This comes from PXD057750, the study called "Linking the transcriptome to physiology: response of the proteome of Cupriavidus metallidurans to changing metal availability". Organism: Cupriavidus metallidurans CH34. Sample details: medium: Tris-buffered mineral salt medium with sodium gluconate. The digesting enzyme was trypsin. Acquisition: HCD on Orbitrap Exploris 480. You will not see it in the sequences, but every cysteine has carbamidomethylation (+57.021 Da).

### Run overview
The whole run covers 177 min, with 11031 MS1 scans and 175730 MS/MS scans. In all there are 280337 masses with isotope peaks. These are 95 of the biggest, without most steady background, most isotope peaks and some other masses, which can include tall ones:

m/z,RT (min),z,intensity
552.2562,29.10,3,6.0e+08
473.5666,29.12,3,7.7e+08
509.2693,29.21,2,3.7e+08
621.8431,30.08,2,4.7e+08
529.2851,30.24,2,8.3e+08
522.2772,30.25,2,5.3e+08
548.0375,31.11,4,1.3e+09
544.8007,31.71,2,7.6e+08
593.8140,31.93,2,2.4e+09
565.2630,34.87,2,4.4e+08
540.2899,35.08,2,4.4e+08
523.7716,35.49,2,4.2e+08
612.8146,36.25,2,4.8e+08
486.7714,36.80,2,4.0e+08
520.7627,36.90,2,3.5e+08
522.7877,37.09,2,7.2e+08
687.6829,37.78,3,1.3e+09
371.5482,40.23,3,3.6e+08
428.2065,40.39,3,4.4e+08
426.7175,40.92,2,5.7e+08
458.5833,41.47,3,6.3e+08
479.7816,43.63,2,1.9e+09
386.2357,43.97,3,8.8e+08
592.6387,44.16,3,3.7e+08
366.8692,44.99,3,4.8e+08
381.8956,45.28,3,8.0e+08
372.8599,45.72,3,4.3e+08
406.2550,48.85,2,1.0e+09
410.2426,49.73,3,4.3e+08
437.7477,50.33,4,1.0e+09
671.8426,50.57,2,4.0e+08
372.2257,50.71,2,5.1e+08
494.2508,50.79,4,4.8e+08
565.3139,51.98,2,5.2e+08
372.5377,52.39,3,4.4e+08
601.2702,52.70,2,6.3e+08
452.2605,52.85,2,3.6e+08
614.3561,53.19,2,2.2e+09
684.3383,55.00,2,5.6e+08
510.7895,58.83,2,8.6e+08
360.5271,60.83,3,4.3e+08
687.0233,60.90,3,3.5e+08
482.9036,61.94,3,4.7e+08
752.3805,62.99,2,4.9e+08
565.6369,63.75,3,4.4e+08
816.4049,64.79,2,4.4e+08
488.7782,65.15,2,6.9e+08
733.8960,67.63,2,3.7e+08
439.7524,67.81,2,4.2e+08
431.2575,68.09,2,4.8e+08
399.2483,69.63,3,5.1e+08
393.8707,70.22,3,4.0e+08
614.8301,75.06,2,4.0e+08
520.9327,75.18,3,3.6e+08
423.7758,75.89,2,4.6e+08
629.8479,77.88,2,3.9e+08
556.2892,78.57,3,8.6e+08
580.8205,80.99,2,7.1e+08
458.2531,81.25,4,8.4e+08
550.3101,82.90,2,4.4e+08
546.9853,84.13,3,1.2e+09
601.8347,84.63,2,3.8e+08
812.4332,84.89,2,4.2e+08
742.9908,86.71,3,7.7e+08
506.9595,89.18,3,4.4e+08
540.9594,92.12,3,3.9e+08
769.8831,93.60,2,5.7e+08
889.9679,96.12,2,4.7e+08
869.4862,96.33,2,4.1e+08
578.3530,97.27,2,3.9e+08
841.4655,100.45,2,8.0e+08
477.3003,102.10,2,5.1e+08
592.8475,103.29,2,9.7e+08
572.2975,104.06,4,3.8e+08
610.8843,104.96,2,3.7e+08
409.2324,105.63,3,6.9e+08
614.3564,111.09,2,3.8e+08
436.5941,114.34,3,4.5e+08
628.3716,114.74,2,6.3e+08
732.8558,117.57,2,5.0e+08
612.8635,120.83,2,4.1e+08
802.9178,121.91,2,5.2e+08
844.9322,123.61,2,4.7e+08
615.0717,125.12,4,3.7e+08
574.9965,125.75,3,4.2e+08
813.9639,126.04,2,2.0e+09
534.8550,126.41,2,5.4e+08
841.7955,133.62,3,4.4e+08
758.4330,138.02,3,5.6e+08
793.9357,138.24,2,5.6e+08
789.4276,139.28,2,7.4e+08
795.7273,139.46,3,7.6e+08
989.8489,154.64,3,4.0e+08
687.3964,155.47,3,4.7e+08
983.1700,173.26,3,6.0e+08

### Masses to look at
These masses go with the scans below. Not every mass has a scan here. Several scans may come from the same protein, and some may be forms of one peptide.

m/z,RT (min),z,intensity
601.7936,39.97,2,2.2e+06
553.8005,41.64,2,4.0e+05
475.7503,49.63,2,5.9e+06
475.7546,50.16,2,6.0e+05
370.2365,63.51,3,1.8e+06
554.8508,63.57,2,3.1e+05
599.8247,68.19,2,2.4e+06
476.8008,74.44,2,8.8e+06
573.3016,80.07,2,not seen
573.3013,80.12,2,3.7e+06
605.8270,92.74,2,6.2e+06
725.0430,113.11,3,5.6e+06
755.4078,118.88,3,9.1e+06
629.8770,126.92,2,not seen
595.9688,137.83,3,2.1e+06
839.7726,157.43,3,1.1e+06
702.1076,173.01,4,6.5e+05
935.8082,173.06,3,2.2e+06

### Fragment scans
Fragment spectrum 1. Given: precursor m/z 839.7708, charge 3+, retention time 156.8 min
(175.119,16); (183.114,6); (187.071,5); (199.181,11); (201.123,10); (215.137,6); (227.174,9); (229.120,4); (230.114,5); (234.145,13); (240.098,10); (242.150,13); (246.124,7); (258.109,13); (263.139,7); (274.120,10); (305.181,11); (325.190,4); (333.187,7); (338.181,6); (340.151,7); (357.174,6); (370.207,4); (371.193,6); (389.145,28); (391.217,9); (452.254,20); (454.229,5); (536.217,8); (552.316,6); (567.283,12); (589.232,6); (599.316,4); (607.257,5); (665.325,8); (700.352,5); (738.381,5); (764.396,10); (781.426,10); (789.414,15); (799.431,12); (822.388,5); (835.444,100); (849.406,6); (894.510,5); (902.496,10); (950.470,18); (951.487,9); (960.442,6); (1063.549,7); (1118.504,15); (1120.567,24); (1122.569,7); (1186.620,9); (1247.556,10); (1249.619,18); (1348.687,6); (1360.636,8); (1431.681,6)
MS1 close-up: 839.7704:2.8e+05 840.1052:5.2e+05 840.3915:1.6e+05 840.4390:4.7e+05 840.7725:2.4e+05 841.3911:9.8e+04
Assignment: QQLTQTVLQEVEGIDPWTIYR [almost certain]
Source protein: Integrase (Rmet_2363, Q1LKT6)
Peak assignments:
175.119 y1+
338.181 y2+
552.316 y4+
738.381 y5+
835.444 y6+
950.470 y7+
1063.549 y8+
1120.567 y9+
1249.619 y10+
1348.687 y11+
370.207 b3+
599.316 b5+
700.352 b6+
799.431 b7+
951.487 y16-NH3++
1122.569 y19-NH3++
1186.620 y20-NH3++
240.098 b2-NH3+
454.229 b4-NH3+
781.426 b7-H2O+
894.510 b8-H2O+
183.114 internal-TV-H2O
187.071 internal-EG
201.123 internal-TV
215.137 internal-LT
229.120 internal-EV
230.114 internal-TQ
242.150 internal-QL
258.109 internal-QE
357.174 internal-QEV
371.193 internal-LQE

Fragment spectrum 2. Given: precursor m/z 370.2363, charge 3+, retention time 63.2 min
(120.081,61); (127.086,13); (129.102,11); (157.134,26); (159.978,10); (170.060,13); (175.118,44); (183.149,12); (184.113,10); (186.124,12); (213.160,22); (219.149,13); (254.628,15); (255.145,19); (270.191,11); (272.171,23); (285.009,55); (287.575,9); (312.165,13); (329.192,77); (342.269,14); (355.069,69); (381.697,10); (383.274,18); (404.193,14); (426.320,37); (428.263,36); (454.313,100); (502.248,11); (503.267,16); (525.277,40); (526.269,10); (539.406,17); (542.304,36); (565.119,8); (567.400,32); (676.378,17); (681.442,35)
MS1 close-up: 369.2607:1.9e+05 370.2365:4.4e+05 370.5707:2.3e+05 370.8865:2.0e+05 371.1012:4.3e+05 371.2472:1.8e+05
Assignment: RLLALNVGPR [almost certain]
Source protein: Integrase (Rmet_2363, Q1LKT6)
Peak assignments:
175.118 y1+
272.171 y2+
329.192 y3+
428.263 y4+
542.304 y5+
270.191 b2+
383.274 b3+
454.313 b4+
567.400 b5+
681.442 b6+
255.145 y2-NH3+
312.165 y3-NH3+
525.277 y5-NH3+
127.086 b2-NH3++
219.149 b4-NH3++
426.320 a4+

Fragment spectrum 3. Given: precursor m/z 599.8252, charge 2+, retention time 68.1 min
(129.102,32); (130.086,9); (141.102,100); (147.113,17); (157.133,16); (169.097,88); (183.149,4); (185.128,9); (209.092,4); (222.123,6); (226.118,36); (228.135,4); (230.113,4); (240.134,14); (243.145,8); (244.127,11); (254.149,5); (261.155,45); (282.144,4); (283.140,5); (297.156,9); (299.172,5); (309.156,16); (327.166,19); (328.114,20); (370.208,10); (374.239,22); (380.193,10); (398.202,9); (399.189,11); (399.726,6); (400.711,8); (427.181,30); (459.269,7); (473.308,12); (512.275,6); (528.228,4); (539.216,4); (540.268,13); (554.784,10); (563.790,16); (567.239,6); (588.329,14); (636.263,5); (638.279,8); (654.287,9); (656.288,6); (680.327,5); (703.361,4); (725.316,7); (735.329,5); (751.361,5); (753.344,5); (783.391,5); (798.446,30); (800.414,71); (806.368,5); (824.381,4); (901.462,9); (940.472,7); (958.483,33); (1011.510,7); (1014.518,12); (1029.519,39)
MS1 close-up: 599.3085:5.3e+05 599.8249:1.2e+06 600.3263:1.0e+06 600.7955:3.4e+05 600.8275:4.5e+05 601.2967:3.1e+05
Assignment: ALSEPLEGLGGR [highly likely]
Source protein: Integrase (Rmet_2363, Q1LKT6)
Peak assignments:
459.269 y5+
798.446 y8+
399.726 y8++
1014.518 y10+
185.128 b2+
254.149 b3-H2O+
157.133 a2+

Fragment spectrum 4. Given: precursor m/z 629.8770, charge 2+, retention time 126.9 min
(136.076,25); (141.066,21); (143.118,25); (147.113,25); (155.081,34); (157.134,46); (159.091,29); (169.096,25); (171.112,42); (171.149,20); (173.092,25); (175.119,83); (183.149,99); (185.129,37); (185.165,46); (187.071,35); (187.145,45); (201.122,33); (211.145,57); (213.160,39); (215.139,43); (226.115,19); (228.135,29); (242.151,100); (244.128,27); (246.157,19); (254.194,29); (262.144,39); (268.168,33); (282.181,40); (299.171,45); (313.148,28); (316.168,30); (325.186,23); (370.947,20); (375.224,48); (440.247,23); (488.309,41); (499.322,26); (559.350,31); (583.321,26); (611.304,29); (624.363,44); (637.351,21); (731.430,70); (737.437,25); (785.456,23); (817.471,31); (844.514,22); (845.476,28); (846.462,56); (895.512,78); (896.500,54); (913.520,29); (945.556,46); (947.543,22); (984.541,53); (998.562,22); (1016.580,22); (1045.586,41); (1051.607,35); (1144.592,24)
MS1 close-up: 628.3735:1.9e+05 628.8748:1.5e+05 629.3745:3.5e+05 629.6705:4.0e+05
Assignment: unidentified

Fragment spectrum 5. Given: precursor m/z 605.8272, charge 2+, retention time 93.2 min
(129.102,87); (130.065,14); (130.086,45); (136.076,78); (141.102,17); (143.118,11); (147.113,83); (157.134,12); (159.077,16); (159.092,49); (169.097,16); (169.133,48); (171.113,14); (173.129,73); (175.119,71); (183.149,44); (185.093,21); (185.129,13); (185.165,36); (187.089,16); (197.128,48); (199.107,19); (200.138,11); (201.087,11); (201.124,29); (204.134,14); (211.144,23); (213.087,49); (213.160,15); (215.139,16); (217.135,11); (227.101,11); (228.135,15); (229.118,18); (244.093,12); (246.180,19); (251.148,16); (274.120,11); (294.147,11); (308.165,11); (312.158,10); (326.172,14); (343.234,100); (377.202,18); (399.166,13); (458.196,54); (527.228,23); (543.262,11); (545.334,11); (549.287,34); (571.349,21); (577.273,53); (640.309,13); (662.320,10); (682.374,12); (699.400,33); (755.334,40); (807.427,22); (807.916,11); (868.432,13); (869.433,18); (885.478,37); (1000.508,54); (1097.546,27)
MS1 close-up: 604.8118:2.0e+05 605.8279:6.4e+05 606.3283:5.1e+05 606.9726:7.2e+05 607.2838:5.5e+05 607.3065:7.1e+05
Assignment: LPDWQLDPVK [almost certain]
Source protein: Integrase (Rmet_2363, Q1LKT6)
Peak assignments:
147.113 y1+
246.180 y2+
343.234 y3+
571.349 y5+
699.400 y6+
885.478 y7+
1000.508 y8+
1097.546 y9+
549.287 y9++
211.144 b2+
326.172 b3+
640.309 b5+
868.432 b7+
129.102 y1-H2O+
130.086 y1-NH3+
682.374 y6-NH3+
308.165 b3-H2O+
183.149 a2+
399.166 internal-PDW
527.228 internal-PDWQ
755.334 internal-PDWQLD
159.092 imm W

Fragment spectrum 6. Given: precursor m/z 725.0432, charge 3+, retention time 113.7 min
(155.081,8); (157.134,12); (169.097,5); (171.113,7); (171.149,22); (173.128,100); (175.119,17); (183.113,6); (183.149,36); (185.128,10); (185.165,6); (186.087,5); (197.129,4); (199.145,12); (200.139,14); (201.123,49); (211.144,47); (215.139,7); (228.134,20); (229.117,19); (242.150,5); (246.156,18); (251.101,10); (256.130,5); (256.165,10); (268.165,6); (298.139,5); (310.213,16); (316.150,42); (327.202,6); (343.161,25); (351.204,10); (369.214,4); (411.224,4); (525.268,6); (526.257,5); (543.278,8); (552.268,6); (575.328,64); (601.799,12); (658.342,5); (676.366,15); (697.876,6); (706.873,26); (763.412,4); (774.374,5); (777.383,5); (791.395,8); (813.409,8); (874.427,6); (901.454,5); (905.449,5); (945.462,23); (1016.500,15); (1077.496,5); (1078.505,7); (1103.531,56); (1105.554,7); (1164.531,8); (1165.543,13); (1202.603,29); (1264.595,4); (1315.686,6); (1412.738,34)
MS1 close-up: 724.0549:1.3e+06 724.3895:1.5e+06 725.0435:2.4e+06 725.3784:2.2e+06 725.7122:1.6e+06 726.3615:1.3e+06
Assignment: AAALRTETRWAPTETDVQR at M+1 [more likely than not]; VALLETGDTNAPATARAGSTTR [less likely]
More than one sequence is compatible with the scan.
Source protein: Integrase (Rmet_2363, Q1LKT6), if the peptide is right
Peak assignments, taking the likeliest candidate:
175.119 y1+
945.462 y8+
1016.500 y9+
601.799 y10++
327.202 b4+

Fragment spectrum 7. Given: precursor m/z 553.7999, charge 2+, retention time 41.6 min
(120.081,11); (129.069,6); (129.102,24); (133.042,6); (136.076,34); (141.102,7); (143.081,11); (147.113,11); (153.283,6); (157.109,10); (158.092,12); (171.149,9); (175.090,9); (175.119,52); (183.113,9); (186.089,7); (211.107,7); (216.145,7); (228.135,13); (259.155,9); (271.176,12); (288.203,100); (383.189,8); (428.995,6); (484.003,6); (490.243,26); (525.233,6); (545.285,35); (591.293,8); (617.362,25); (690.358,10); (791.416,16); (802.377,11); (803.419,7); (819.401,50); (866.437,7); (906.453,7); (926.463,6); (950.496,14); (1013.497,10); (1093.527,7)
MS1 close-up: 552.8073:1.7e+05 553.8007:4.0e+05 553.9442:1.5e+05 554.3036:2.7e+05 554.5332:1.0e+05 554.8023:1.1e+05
Assignment: RFADTVEIR [almost certain]
Source protein: Integrase (Rmet_2363, Q1LKT6)
Peak assignments:
175.119 y1+
288.203 y2+
617.362 y5+
803.419 y7+
950.496 y8+
490.243 b4+
591.293 b5+
690.358 b6+
819.401 b7+
157.109 y1-H2O+
158.092 y1-NH3+
271.176 y2-NH3+
802.377 b7-NH3+
545.285 p-NH3++
120.081 imm F

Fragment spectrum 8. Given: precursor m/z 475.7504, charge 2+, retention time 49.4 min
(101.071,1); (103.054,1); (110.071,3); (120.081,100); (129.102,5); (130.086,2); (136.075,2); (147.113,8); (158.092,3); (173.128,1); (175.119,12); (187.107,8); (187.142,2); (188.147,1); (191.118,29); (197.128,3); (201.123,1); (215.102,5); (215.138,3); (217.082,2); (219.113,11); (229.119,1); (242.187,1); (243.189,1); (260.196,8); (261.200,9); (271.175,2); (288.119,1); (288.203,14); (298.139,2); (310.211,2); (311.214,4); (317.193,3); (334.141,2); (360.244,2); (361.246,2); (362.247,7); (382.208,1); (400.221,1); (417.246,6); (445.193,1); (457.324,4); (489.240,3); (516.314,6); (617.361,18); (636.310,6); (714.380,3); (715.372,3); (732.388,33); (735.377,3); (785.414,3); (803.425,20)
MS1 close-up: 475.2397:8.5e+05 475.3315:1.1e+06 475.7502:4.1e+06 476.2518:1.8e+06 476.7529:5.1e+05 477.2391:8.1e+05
Against scan 7, this peptide measures about 156.10 Da lighter. Shared peaks include scan 7's y1+, y2+, y5+ and y7+. Shifted by that mass: that scan's b4+ to 334.141 (b3+ here).
Assignment: FADTVEIR [almost certain]
Source protein: Integrase (Rmet_2363, Q1LKT6)
Peak assignments:
175.119 y1+
288.203 y2+
417.246 y3+
516.314 y4+
617.361 y5+
732.388 y6+
803.425 y7+
219.113 b2+
334.141 b3+
158.092 y1-NH3+
271.175 y2-NH3+
400.221 y3-NH3+
714.380 y6-H2O+
785.414 y7-H2O+
191.118 a2+
173.128 internal-TV-CO
201.123 internal-TV
217.082 internal-DT
229.119 internal-VE
288.119 internal-ADT
445.193 internal-DTVE
120.081 imm F

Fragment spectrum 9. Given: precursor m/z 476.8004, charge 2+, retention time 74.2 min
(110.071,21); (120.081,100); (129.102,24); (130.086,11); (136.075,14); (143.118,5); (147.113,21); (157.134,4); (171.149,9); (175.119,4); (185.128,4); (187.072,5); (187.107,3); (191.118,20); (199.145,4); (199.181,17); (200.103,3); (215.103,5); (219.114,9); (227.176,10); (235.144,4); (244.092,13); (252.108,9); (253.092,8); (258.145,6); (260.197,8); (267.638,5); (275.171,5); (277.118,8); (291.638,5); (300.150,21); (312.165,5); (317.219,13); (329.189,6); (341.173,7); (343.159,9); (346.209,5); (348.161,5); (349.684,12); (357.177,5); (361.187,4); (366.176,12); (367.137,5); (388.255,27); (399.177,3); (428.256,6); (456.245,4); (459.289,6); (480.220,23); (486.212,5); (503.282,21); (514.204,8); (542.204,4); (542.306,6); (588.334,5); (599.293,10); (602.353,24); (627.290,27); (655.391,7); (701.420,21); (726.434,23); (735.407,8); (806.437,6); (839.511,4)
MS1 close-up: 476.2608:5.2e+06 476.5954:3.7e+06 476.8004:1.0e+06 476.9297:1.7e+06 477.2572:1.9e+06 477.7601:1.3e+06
Relative to scan 2, the neutral mass is about 156.10 Da lighter. Recurring here: scan 2's y1+, y3+, y4+ and y5+. Shifted by that mass: that scan's b3+ to 227.176 (b2+ here).
Assignment: LLALNVGPR [highly likely]
Source protein: Integrase (Rmet_2363, Q1LKT6)
Peak assignments:
175.119 y1+
329.189 y3+
428.256 y4+
542.306 y5+
655.391 y6+
726.434 y7+
839.511 y8+
227.176 b2+
312.165 y3-NH3+
199.181 a2+
Likely also present: FAFELAQK (2+, m/z 477.26): y1+ 147.113, b2+ 219.114, y2+ 275.171, y3+ 346.209, y5+ 588.334, y6+ 735.407, y7+ 806.437

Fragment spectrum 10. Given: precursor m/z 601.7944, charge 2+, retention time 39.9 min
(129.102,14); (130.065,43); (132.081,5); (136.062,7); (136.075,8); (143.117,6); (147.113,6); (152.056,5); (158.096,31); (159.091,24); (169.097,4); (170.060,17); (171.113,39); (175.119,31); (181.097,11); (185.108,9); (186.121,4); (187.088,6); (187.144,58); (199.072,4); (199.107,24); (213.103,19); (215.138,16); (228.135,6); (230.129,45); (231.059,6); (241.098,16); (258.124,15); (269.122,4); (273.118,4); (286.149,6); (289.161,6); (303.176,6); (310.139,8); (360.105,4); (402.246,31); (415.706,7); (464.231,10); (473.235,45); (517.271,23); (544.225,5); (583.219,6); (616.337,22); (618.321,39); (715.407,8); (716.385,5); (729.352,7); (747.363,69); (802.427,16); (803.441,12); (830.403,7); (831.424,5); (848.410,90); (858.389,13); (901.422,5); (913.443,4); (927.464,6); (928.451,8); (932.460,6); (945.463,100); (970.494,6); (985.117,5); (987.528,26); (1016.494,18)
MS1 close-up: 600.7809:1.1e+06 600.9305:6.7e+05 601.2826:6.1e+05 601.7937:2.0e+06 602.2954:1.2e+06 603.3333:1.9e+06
Assignment: WAPTETDVQR [almost certain]
Source protein: Integrase (Rmet_2363, Q1LKT6)
Peak assignments:
175.119 y1+
303.176 y2+
402.246 y3+
517.271 y4+
618.321 y5+
747.363 y6+
848.410 y7+
945.463 y8+
473.235 y8++
1016.494 y9+
258.124 b2+
286.149 y2-NH3+
729.352 y6-H2O+
830.403 y7-H2O+
415.706 y7-H2O++
464.231 y8-H2O++
230.129 a2+
169.097 internal-AP
171.113 internal-PT-CO
181.097 internal-PT-H2O
199.107 internal-PT
228.135 internal-VQ
544.225 internal-PTETD
159.091 imm W

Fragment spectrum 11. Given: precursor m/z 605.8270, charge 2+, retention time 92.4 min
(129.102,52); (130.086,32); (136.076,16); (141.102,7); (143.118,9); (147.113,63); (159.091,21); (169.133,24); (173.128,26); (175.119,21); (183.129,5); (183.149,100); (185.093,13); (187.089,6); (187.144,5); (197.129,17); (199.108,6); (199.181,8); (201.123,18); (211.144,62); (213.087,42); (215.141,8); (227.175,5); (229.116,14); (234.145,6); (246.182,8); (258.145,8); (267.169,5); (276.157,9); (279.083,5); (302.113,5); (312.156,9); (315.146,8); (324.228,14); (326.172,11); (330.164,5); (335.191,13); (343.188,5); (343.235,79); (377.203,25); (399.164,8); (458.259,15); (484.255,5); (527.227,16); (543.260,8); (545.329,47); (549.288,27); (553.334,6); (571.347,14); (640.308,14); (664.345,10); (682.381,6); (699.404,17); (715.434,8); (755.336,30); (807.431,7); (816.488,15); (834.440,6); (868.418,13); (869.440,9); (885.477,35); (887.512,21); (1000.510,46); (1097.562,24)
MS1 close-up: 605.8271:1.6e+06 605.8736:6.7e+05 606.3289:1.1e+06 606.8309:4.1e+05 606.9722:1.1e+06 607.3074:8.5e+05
The same precursor as scan 5. Recurring here: that scan's y2+, y3+, y5+, y6+, y7+, y8+, y9+ and y9++.
Assignment: LPDWQLDPVK [almost certain]
Source protein: Integrase (Rmet_2363, Q1LKT6)
Peak assignments:
147.113 y1+
246.182 y2+
343.235 y3+
458.259 y4+
571.347 y5+
699.404 y6+
885.477 y7+
1000.510 y8+
1097.562 y9+
549.288 y9++
211.144 b2+
326.172 b3+
640.308 b5+
868.418 b7+
129.102 y1-H2O+
130.086 y1-NH3+
553.334 y5-H2O+
682.381 y6-NH3+
183.149 a2+
169.133 internal-PV-CO
185.093 internal-PD-CO
197.129 internal-PV
201.123 internal-LD-CO
213.087 internal-PD
229.116 internal-LD
302.113 internal-DW
312.156 internal-DPV
315.146 internal-WQ
399.164 internal-PDW
527.227 internal-PDWQ
543.260 internal-DWQL
755.336 internal-PDWQLD
159.091 imm W

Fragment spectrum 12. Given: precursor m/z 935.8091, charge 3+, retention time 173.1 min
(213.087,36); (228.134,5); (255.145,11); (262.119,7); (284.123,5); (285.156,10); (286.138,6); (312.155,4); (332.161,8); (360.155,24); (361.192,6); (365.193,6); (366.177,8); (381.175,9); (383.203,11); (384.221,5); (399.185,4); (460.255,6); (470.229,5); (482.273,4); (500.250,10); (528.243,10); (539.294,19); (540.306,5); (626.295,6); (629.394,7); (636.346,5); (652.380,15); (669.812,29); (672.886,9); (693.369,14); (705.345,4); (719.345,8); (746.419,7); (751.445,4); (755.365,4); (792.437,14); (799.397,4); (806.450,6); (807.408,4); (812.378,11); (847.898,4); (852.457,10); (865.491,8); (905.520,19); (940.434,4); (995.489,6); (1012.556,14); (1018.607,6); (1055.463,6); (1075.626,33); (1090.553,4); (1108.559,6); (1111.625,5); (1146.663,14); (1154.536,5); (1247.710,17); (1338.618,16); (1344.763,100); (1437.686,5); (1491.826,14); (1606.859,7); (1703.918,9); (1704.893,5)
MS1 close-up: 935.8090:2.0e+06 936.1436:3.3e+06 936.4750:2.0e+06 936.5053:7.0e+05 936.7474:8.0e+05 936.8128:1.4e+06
Assignment: SPVDAVTHSTIDDVADAVFNVLGVQVH [almost certain]
Source protein: Integrase (Rmet_2363, Q1LKT6)
Peak assignments:
255.145 y2+
383.203 y3+
482.273 y4+
539.294 y5+
652.380 y6+
751.445 y7+
865.491 y8+
1012.556 y9+
1111.625 y10+
399.185 b4+
470.229 b5+
1108.559 b11+
1338.618 b13+
669.812 b13++
1437.686 b14+
719.345 b14++
812.378 b16++
847.898 b17++
365.193 y3-H2O+
366.177 y3-NH3+
381.175 b4-H2O+
1090.553 b11-H2O+
285.156 internal-GVQ
286.138 internal-VDA
312.155 internal-PVD
384.221 internal-NVLG
460.255 internal-VFNV

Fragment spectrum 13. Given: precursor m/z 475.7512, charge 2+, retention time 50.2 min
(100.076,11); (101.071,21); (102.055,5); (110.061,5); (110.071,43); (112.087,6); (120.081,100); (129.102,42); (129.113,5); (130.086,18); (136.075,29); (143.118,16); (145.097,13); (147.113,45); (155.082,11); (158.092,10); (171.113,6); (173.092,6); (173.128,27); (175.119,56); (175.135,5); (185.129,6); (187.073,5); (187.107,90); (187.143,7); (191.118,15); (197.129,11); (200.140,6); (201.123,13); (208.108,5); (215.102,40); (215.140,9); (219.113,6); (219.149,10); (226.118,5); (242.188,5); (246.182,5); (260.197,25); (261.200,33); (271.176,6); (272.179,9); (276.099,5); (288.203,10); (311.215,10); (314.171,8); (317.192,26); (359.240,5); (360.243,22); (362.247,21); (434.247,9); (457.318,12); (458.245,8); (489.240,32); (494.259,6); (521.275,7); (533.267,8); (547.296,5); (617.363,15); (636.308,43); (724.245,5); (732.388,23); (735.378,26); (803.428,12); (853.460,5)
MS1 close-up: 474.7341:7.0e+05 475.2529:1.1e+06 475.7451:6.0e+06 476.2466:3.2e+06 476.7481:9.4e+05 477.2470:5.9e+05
The same precursor as scan 8. Recurring here: scan 8's b2+, y1+, y2+, y5+, y6+ and y7+.
Assignment: FADTVEIR [almost certain]
Source protein: Integrase (Rmet_2363, Q1LKT6)
Peak assignments:
175.119 y1+
288.203 y2+
617.363 y5+
732.388 y6+
803.428 y7+
219.113 b2+
158.092 y1-NH3+
271.176 y2-NH3+
191.118 a2+
102.055 imm E
112.087 imm R-NH3
120.081 imm F
129.113 imm R

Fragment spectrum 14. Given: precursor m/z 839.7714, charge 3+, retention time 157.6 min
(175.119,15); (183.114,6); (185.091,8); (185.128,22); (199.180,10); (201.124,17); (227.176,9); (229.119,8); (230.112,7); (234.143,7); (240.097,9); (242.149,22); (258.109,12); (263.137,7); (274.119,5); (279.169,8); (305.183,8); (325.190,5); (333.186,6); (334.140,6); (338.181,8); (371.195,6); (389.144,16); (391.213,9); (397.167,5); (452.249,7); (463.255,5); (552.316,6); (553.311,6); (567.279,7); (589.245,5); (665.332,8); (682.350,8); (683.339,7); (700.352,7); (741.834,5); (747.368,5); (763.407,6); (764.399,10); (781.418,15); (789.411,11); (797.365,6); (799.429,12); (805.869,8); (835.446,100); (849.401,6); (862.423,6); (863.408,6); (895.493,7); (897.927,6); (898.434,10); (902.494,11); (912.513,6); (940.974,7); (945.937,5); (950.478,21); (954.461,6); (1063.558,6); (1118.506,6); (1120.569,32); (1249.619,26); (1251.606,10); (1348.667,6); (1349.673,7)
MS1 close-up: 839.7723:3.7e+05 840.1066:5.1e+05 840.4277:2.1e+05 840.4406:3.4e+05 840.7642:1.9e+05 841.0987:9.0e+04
The same precursor as scan 1. Shared peaks include that scan's y2+, y4+, y6+, y7+, y8+, y9+, y10+ and y11+.
Assignment: QQLTQTVLQEVEGIDPWTIYR [almost certain]
Source protein: Integrase (Rmet_2363, Q1LKT6)
Peak assignments:
175.119 y1+
338.181 y2+
552.316 y4+
835.446 y6+
950.478 y7+
1063.558 y8+
1120.569 y9+
1249.619 y10+
1348.667 y11+
700.352 b6+
799.429 b7+
912.513 b8+
240.097 b2-NH3+
682.350 b6-H2O+
683.339 b6-NH3+
781.418 b7-H2O+
895.493 b8-NH3+
183.114 internal-TV-H2O
201.124 internal-TV
229.119 internal-EV
230.112 internal-TQ
242.149 internal-QL
258.109 internal-QE
1349.673 y11+ 13C

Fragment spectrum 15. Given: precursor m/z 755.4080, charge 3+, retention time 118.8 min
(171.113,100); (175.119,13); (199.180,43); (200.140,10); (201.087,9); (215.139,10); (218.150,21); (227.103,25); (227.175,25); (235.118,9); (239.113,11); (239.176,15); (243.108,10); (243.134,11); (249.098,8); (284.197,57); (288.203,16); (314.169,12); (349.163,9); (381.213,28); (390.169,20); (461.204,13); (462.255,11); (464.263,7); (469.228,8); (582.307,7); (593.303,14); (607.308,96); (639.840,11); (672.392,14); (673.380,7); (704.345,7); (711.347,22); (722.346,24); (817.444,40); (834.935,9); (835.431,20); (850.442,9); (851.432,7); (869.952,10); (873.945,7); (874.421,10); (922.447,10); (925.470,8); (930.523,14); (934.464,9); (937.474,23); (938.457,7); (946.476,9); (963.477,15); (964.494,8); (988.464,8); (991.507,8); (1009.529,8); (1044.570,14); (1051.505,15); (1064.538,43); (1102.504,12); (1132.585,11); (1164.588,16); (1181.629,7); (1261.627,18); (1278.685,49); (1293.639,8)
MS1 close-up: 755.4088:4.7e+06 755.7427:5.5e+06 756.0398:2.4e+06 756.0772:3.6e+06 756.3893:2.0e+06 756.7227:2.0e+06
Assignment: AVLLEAFNQPHNLPIPEYAK [almost certain]
Source protein: Integrase (Rmet_2363, Q1LKT6)
Peak assignments:
218.150 y2+
381.213 y3+
607.308 y5+
817.444 y7+
930.523 y8+
1044.570 y9+
1181.629 y10+
1278.685 y11+
639.840 y11++
869.952 y15++
934.464 y16++
171.113 b2+
284.197 b3+
200.140 y2-H2O+
582.307 y10-H2O++
925.470 y16-H2O++
199.180 internal-LL-CO
201.087 internal-EA
215.139 internal-LE-CO
227.103 internal-PE
227.175 internal-LL
235.118 internal-PH
243.108 internal-NQ
243.134 internal-LE
314.169 internal-LEA
349.163 internal-PHN
461.204 internal-PEYA

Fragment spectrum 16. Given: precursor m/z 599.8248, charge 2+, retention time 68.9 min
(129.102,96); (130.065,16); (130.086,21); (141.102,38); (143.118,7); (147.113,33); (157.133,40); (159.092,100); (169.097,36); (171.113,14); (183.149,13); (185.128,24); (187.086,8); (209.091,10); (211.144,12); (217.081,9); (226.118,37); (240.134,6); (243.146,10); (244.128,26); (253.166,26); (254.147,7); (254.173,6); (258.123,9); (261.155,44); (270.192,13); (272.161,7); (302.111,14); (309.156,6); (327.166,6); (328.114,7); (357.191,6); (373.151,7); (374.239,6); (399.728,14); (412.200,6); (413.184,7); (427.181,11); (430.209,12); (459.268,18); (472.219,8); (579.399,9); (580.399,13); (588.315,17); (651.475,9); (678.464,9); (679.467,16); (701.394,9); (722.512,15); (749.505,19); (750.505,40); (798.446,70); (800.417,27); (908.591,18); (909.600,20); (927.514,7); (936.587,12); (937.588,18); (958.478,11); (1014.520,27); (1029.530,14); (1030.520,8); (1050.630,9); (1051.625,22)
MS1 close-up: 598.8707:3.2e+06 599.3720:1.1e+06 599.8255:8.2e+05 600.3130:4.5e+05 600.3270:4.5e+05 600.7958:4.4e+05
The same precursor as scan 3. The peaks in common include that scan's b2+, y5+, y8+, y8++ and y10+.
Assignment: ALSEPLEGLGGR [almost certain]
Source protein: Integrase (Rmet_2363, Q1LKT6)
Peak assignments:
459.268 y5+
588.315 y6+
701.394 y7+
798.446 y8+
399.728 y8++
1014.520 y10+
185.128 b2+
272.161 b3+
254.147 b3-H2O+
157.133 a2+

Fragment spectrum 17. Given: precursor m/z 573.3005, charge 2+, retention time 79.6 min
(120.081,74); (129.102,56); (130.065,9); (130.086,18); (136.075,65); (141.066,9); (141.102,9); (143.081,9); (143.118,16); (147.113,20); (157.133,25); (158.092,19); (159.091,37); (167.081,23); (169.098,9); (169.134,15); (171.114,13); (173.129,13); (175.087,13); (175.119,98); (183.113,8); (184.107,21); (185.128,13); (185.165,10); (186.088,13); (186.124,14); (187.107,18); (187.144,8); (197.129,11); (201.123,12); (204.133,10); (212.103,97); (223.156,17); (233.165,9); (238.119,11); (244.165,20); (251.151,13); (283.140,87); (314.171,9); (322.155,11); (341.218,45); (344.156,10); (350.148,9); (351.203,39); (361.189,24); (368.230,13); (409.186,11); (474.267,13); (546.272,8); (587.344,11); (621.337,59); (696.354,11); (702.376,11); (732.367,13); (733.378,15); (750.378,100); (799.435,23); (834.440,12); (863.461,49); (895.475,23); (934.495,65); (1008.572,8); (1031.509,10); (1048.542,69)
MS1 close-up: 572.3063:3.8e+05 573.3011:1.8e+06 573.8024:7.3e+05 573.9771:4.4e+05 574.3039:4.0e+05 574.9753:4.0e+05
Assignment: PNAIEFIADR [almost certain]
Source protein: Integrase (Rmet_2363, Q1LKT6)
Peak assignments:
175.119 y1+
474.267 y4+
621.337 y5+
750.378 y6+
863.461 y7+
934.495 y8+
1048.542 y9+
212.103 b2+
283.140 b3+
158.092 y1-NH3+
344.156 y3-NH3+
732.367 y6-H2O+
1031.509 y9-NH3+
184.107 a2+
157.133 internal-AI-CO
185.128 internal-AI
186.088 internal-NA
314.171 internal-AIE
120.081 imm F

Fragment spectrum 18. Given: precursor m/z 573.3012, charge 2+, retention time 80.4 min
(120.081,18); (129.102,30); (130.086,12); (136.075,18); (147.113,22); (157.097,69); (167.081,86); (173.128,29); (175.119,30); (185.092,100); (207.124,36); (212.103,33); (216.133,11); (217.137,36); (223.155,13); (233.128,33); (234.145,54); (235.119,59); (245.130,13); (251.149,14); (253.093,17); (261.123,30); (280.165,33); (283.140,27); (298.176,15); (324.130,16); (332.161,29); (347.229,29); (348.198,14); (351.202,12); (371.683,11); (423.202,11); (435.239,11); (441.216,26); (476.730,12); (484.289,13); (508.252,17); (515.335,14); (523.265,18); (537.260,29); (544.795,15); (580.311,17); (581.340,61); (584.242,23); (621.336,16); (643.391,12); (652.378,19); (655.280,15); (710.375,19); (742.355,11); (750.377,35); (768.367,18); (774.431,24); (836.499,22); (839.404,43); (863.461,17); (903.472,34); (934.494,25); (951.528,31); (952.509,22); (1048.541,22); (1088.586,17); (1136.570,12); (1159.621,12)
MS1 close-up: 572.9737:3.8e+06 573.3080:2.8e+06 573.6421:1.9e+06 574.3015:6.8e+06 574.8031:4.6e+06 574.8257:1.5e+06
Same precursor as scan 17. Recurring here: that scan's b2+, b3+, y1+, y5+, y6+, y7+, y8+ and y9+.
Assignment: PNAIEFIADR [highly likely]
Source protein: Integrase (Rmet_2363, Q1LKT6)
Peak assignments:
175.119 y1+
621.336 y5+
750.377 y6+
863.461 y7+
934.494 y8+
1048.541 y9+
212.103 b2+
283.140 b3+
120.081 imm F

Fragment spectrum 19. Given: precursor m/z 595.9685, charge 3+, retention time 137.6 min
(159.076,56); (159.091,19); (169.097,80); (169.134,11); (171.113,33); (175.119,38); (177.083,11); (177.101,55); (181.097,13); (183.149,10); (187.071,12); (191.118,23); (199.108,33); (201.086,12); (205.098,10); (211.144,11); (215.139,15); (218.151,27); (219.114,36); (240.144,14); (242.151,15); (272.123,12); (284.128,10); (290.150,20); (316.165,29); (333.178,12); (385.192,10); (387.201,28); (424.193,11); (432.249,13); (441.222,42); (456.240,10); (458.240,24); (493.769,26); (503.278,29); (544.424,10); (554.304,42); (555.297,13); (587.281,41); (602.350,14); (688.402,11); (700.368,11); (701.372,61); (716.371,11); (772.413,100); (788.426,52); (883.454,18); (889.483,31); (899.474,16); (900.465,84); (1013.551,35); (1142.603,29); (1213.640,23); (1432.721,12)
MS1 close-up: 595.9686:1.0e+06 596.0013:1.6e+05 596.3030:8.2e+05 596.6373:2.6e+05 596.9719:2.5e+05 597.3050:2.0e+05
Assignment: DAPAFAAELQAFIHER [almost certain]
Source protein: Integrase (Rmet_2363, Q1LKT6)
Peak assignments:
175.119 y1+
441.222 y3+
554.304 y4+
701.372 y5+
772.413 y6+
900.465 y7+
1013.551 y8+
1142.603 y9+
1213.640 y10+
716.371 y12++
187.071 b2+
284.128 b3+
424.193 y3-NH3+
883.454 y7-NH3+
159.076 a2+
169.097 internal-AP
191.118 internal-AF-CO
201.086 internal-AE
219.114 internal-AF
242.151 internal-LQ
272.123 internal-AAE
290.150 internal-AFA
316.165 internal-PAF
387.201 internal-APAF
458.240 internal-PAFAA
587.281 internal-PAFAAE

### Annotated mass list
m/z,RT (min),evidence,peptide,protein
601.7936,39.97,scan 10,WAPTETDVQR,Integrase (Q1LKT6)
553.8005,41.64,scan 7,RFADTVEIR,Integrase (Q1LKT6)
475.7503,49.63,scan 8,FADTVEIR,Integrase (Q1LKT6)
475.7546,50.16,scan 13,FADTVEIR,Integrase (Q1LKT6)
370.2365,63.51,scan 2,RLLALNVGPR,Integrase (Q1LKT6)
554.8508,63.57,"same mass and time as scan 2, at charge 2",RLLALNVGPR,Integrase (Q1LKT6)
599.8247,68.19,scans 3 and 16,ALSEPLEGLGGR,Integrase (Q1LKT6)
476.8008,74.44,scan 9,LLALNVGPR,Integrase (Q1LKT6)
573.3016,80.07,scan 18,PNAIEFIADR,Integrase (Q1LKT6)
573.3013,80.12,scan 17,PNAIEFIADR,Integrase (Q1LKT6)
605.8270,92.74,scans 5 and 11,LPDWQLDPVK,Integrase (Q1LKT6)
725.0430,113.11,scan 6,AAALRTETRWAPTETDVQR at M+1 (uncertain),"Integrase (Q1LKT6), if the peptide is right"
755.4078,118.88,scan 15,AVLLEAFNQPHNLPIPEYAK,Integrase (Q1LKT6)
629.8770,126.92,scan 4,unassigned,-
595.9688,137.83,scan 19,DAPAFAAELQAFIHER,Integrase (Q1LKT6)
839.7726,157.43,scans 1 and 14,QQLTQTVLQEVEGIDPWTIYR,Integrase (Q1LKT6)
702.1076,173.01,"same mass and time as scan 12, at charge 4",SPVDAVTHSTIDDVADAVFNVLGVQVH,Integrase (Q1LKT6)
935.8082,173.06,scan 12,SPVDAVTHSTIDDVADAVFNVLGVQVH,Integrase (Q1LKT6)

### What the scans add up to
- Scans 1, 2, 3, 5, 7, 8, 9, 10, 11, 12, 13, 14, 15, 16, 17, 18 and 19: 12 peptides of Integrase (Rmet_2363, Q1LKT6). These scans cover residues 2-11, 22-46, 78-87, 90-109, 126-135 and 139-208 of its 208 residues. Scan 6 may belong here too.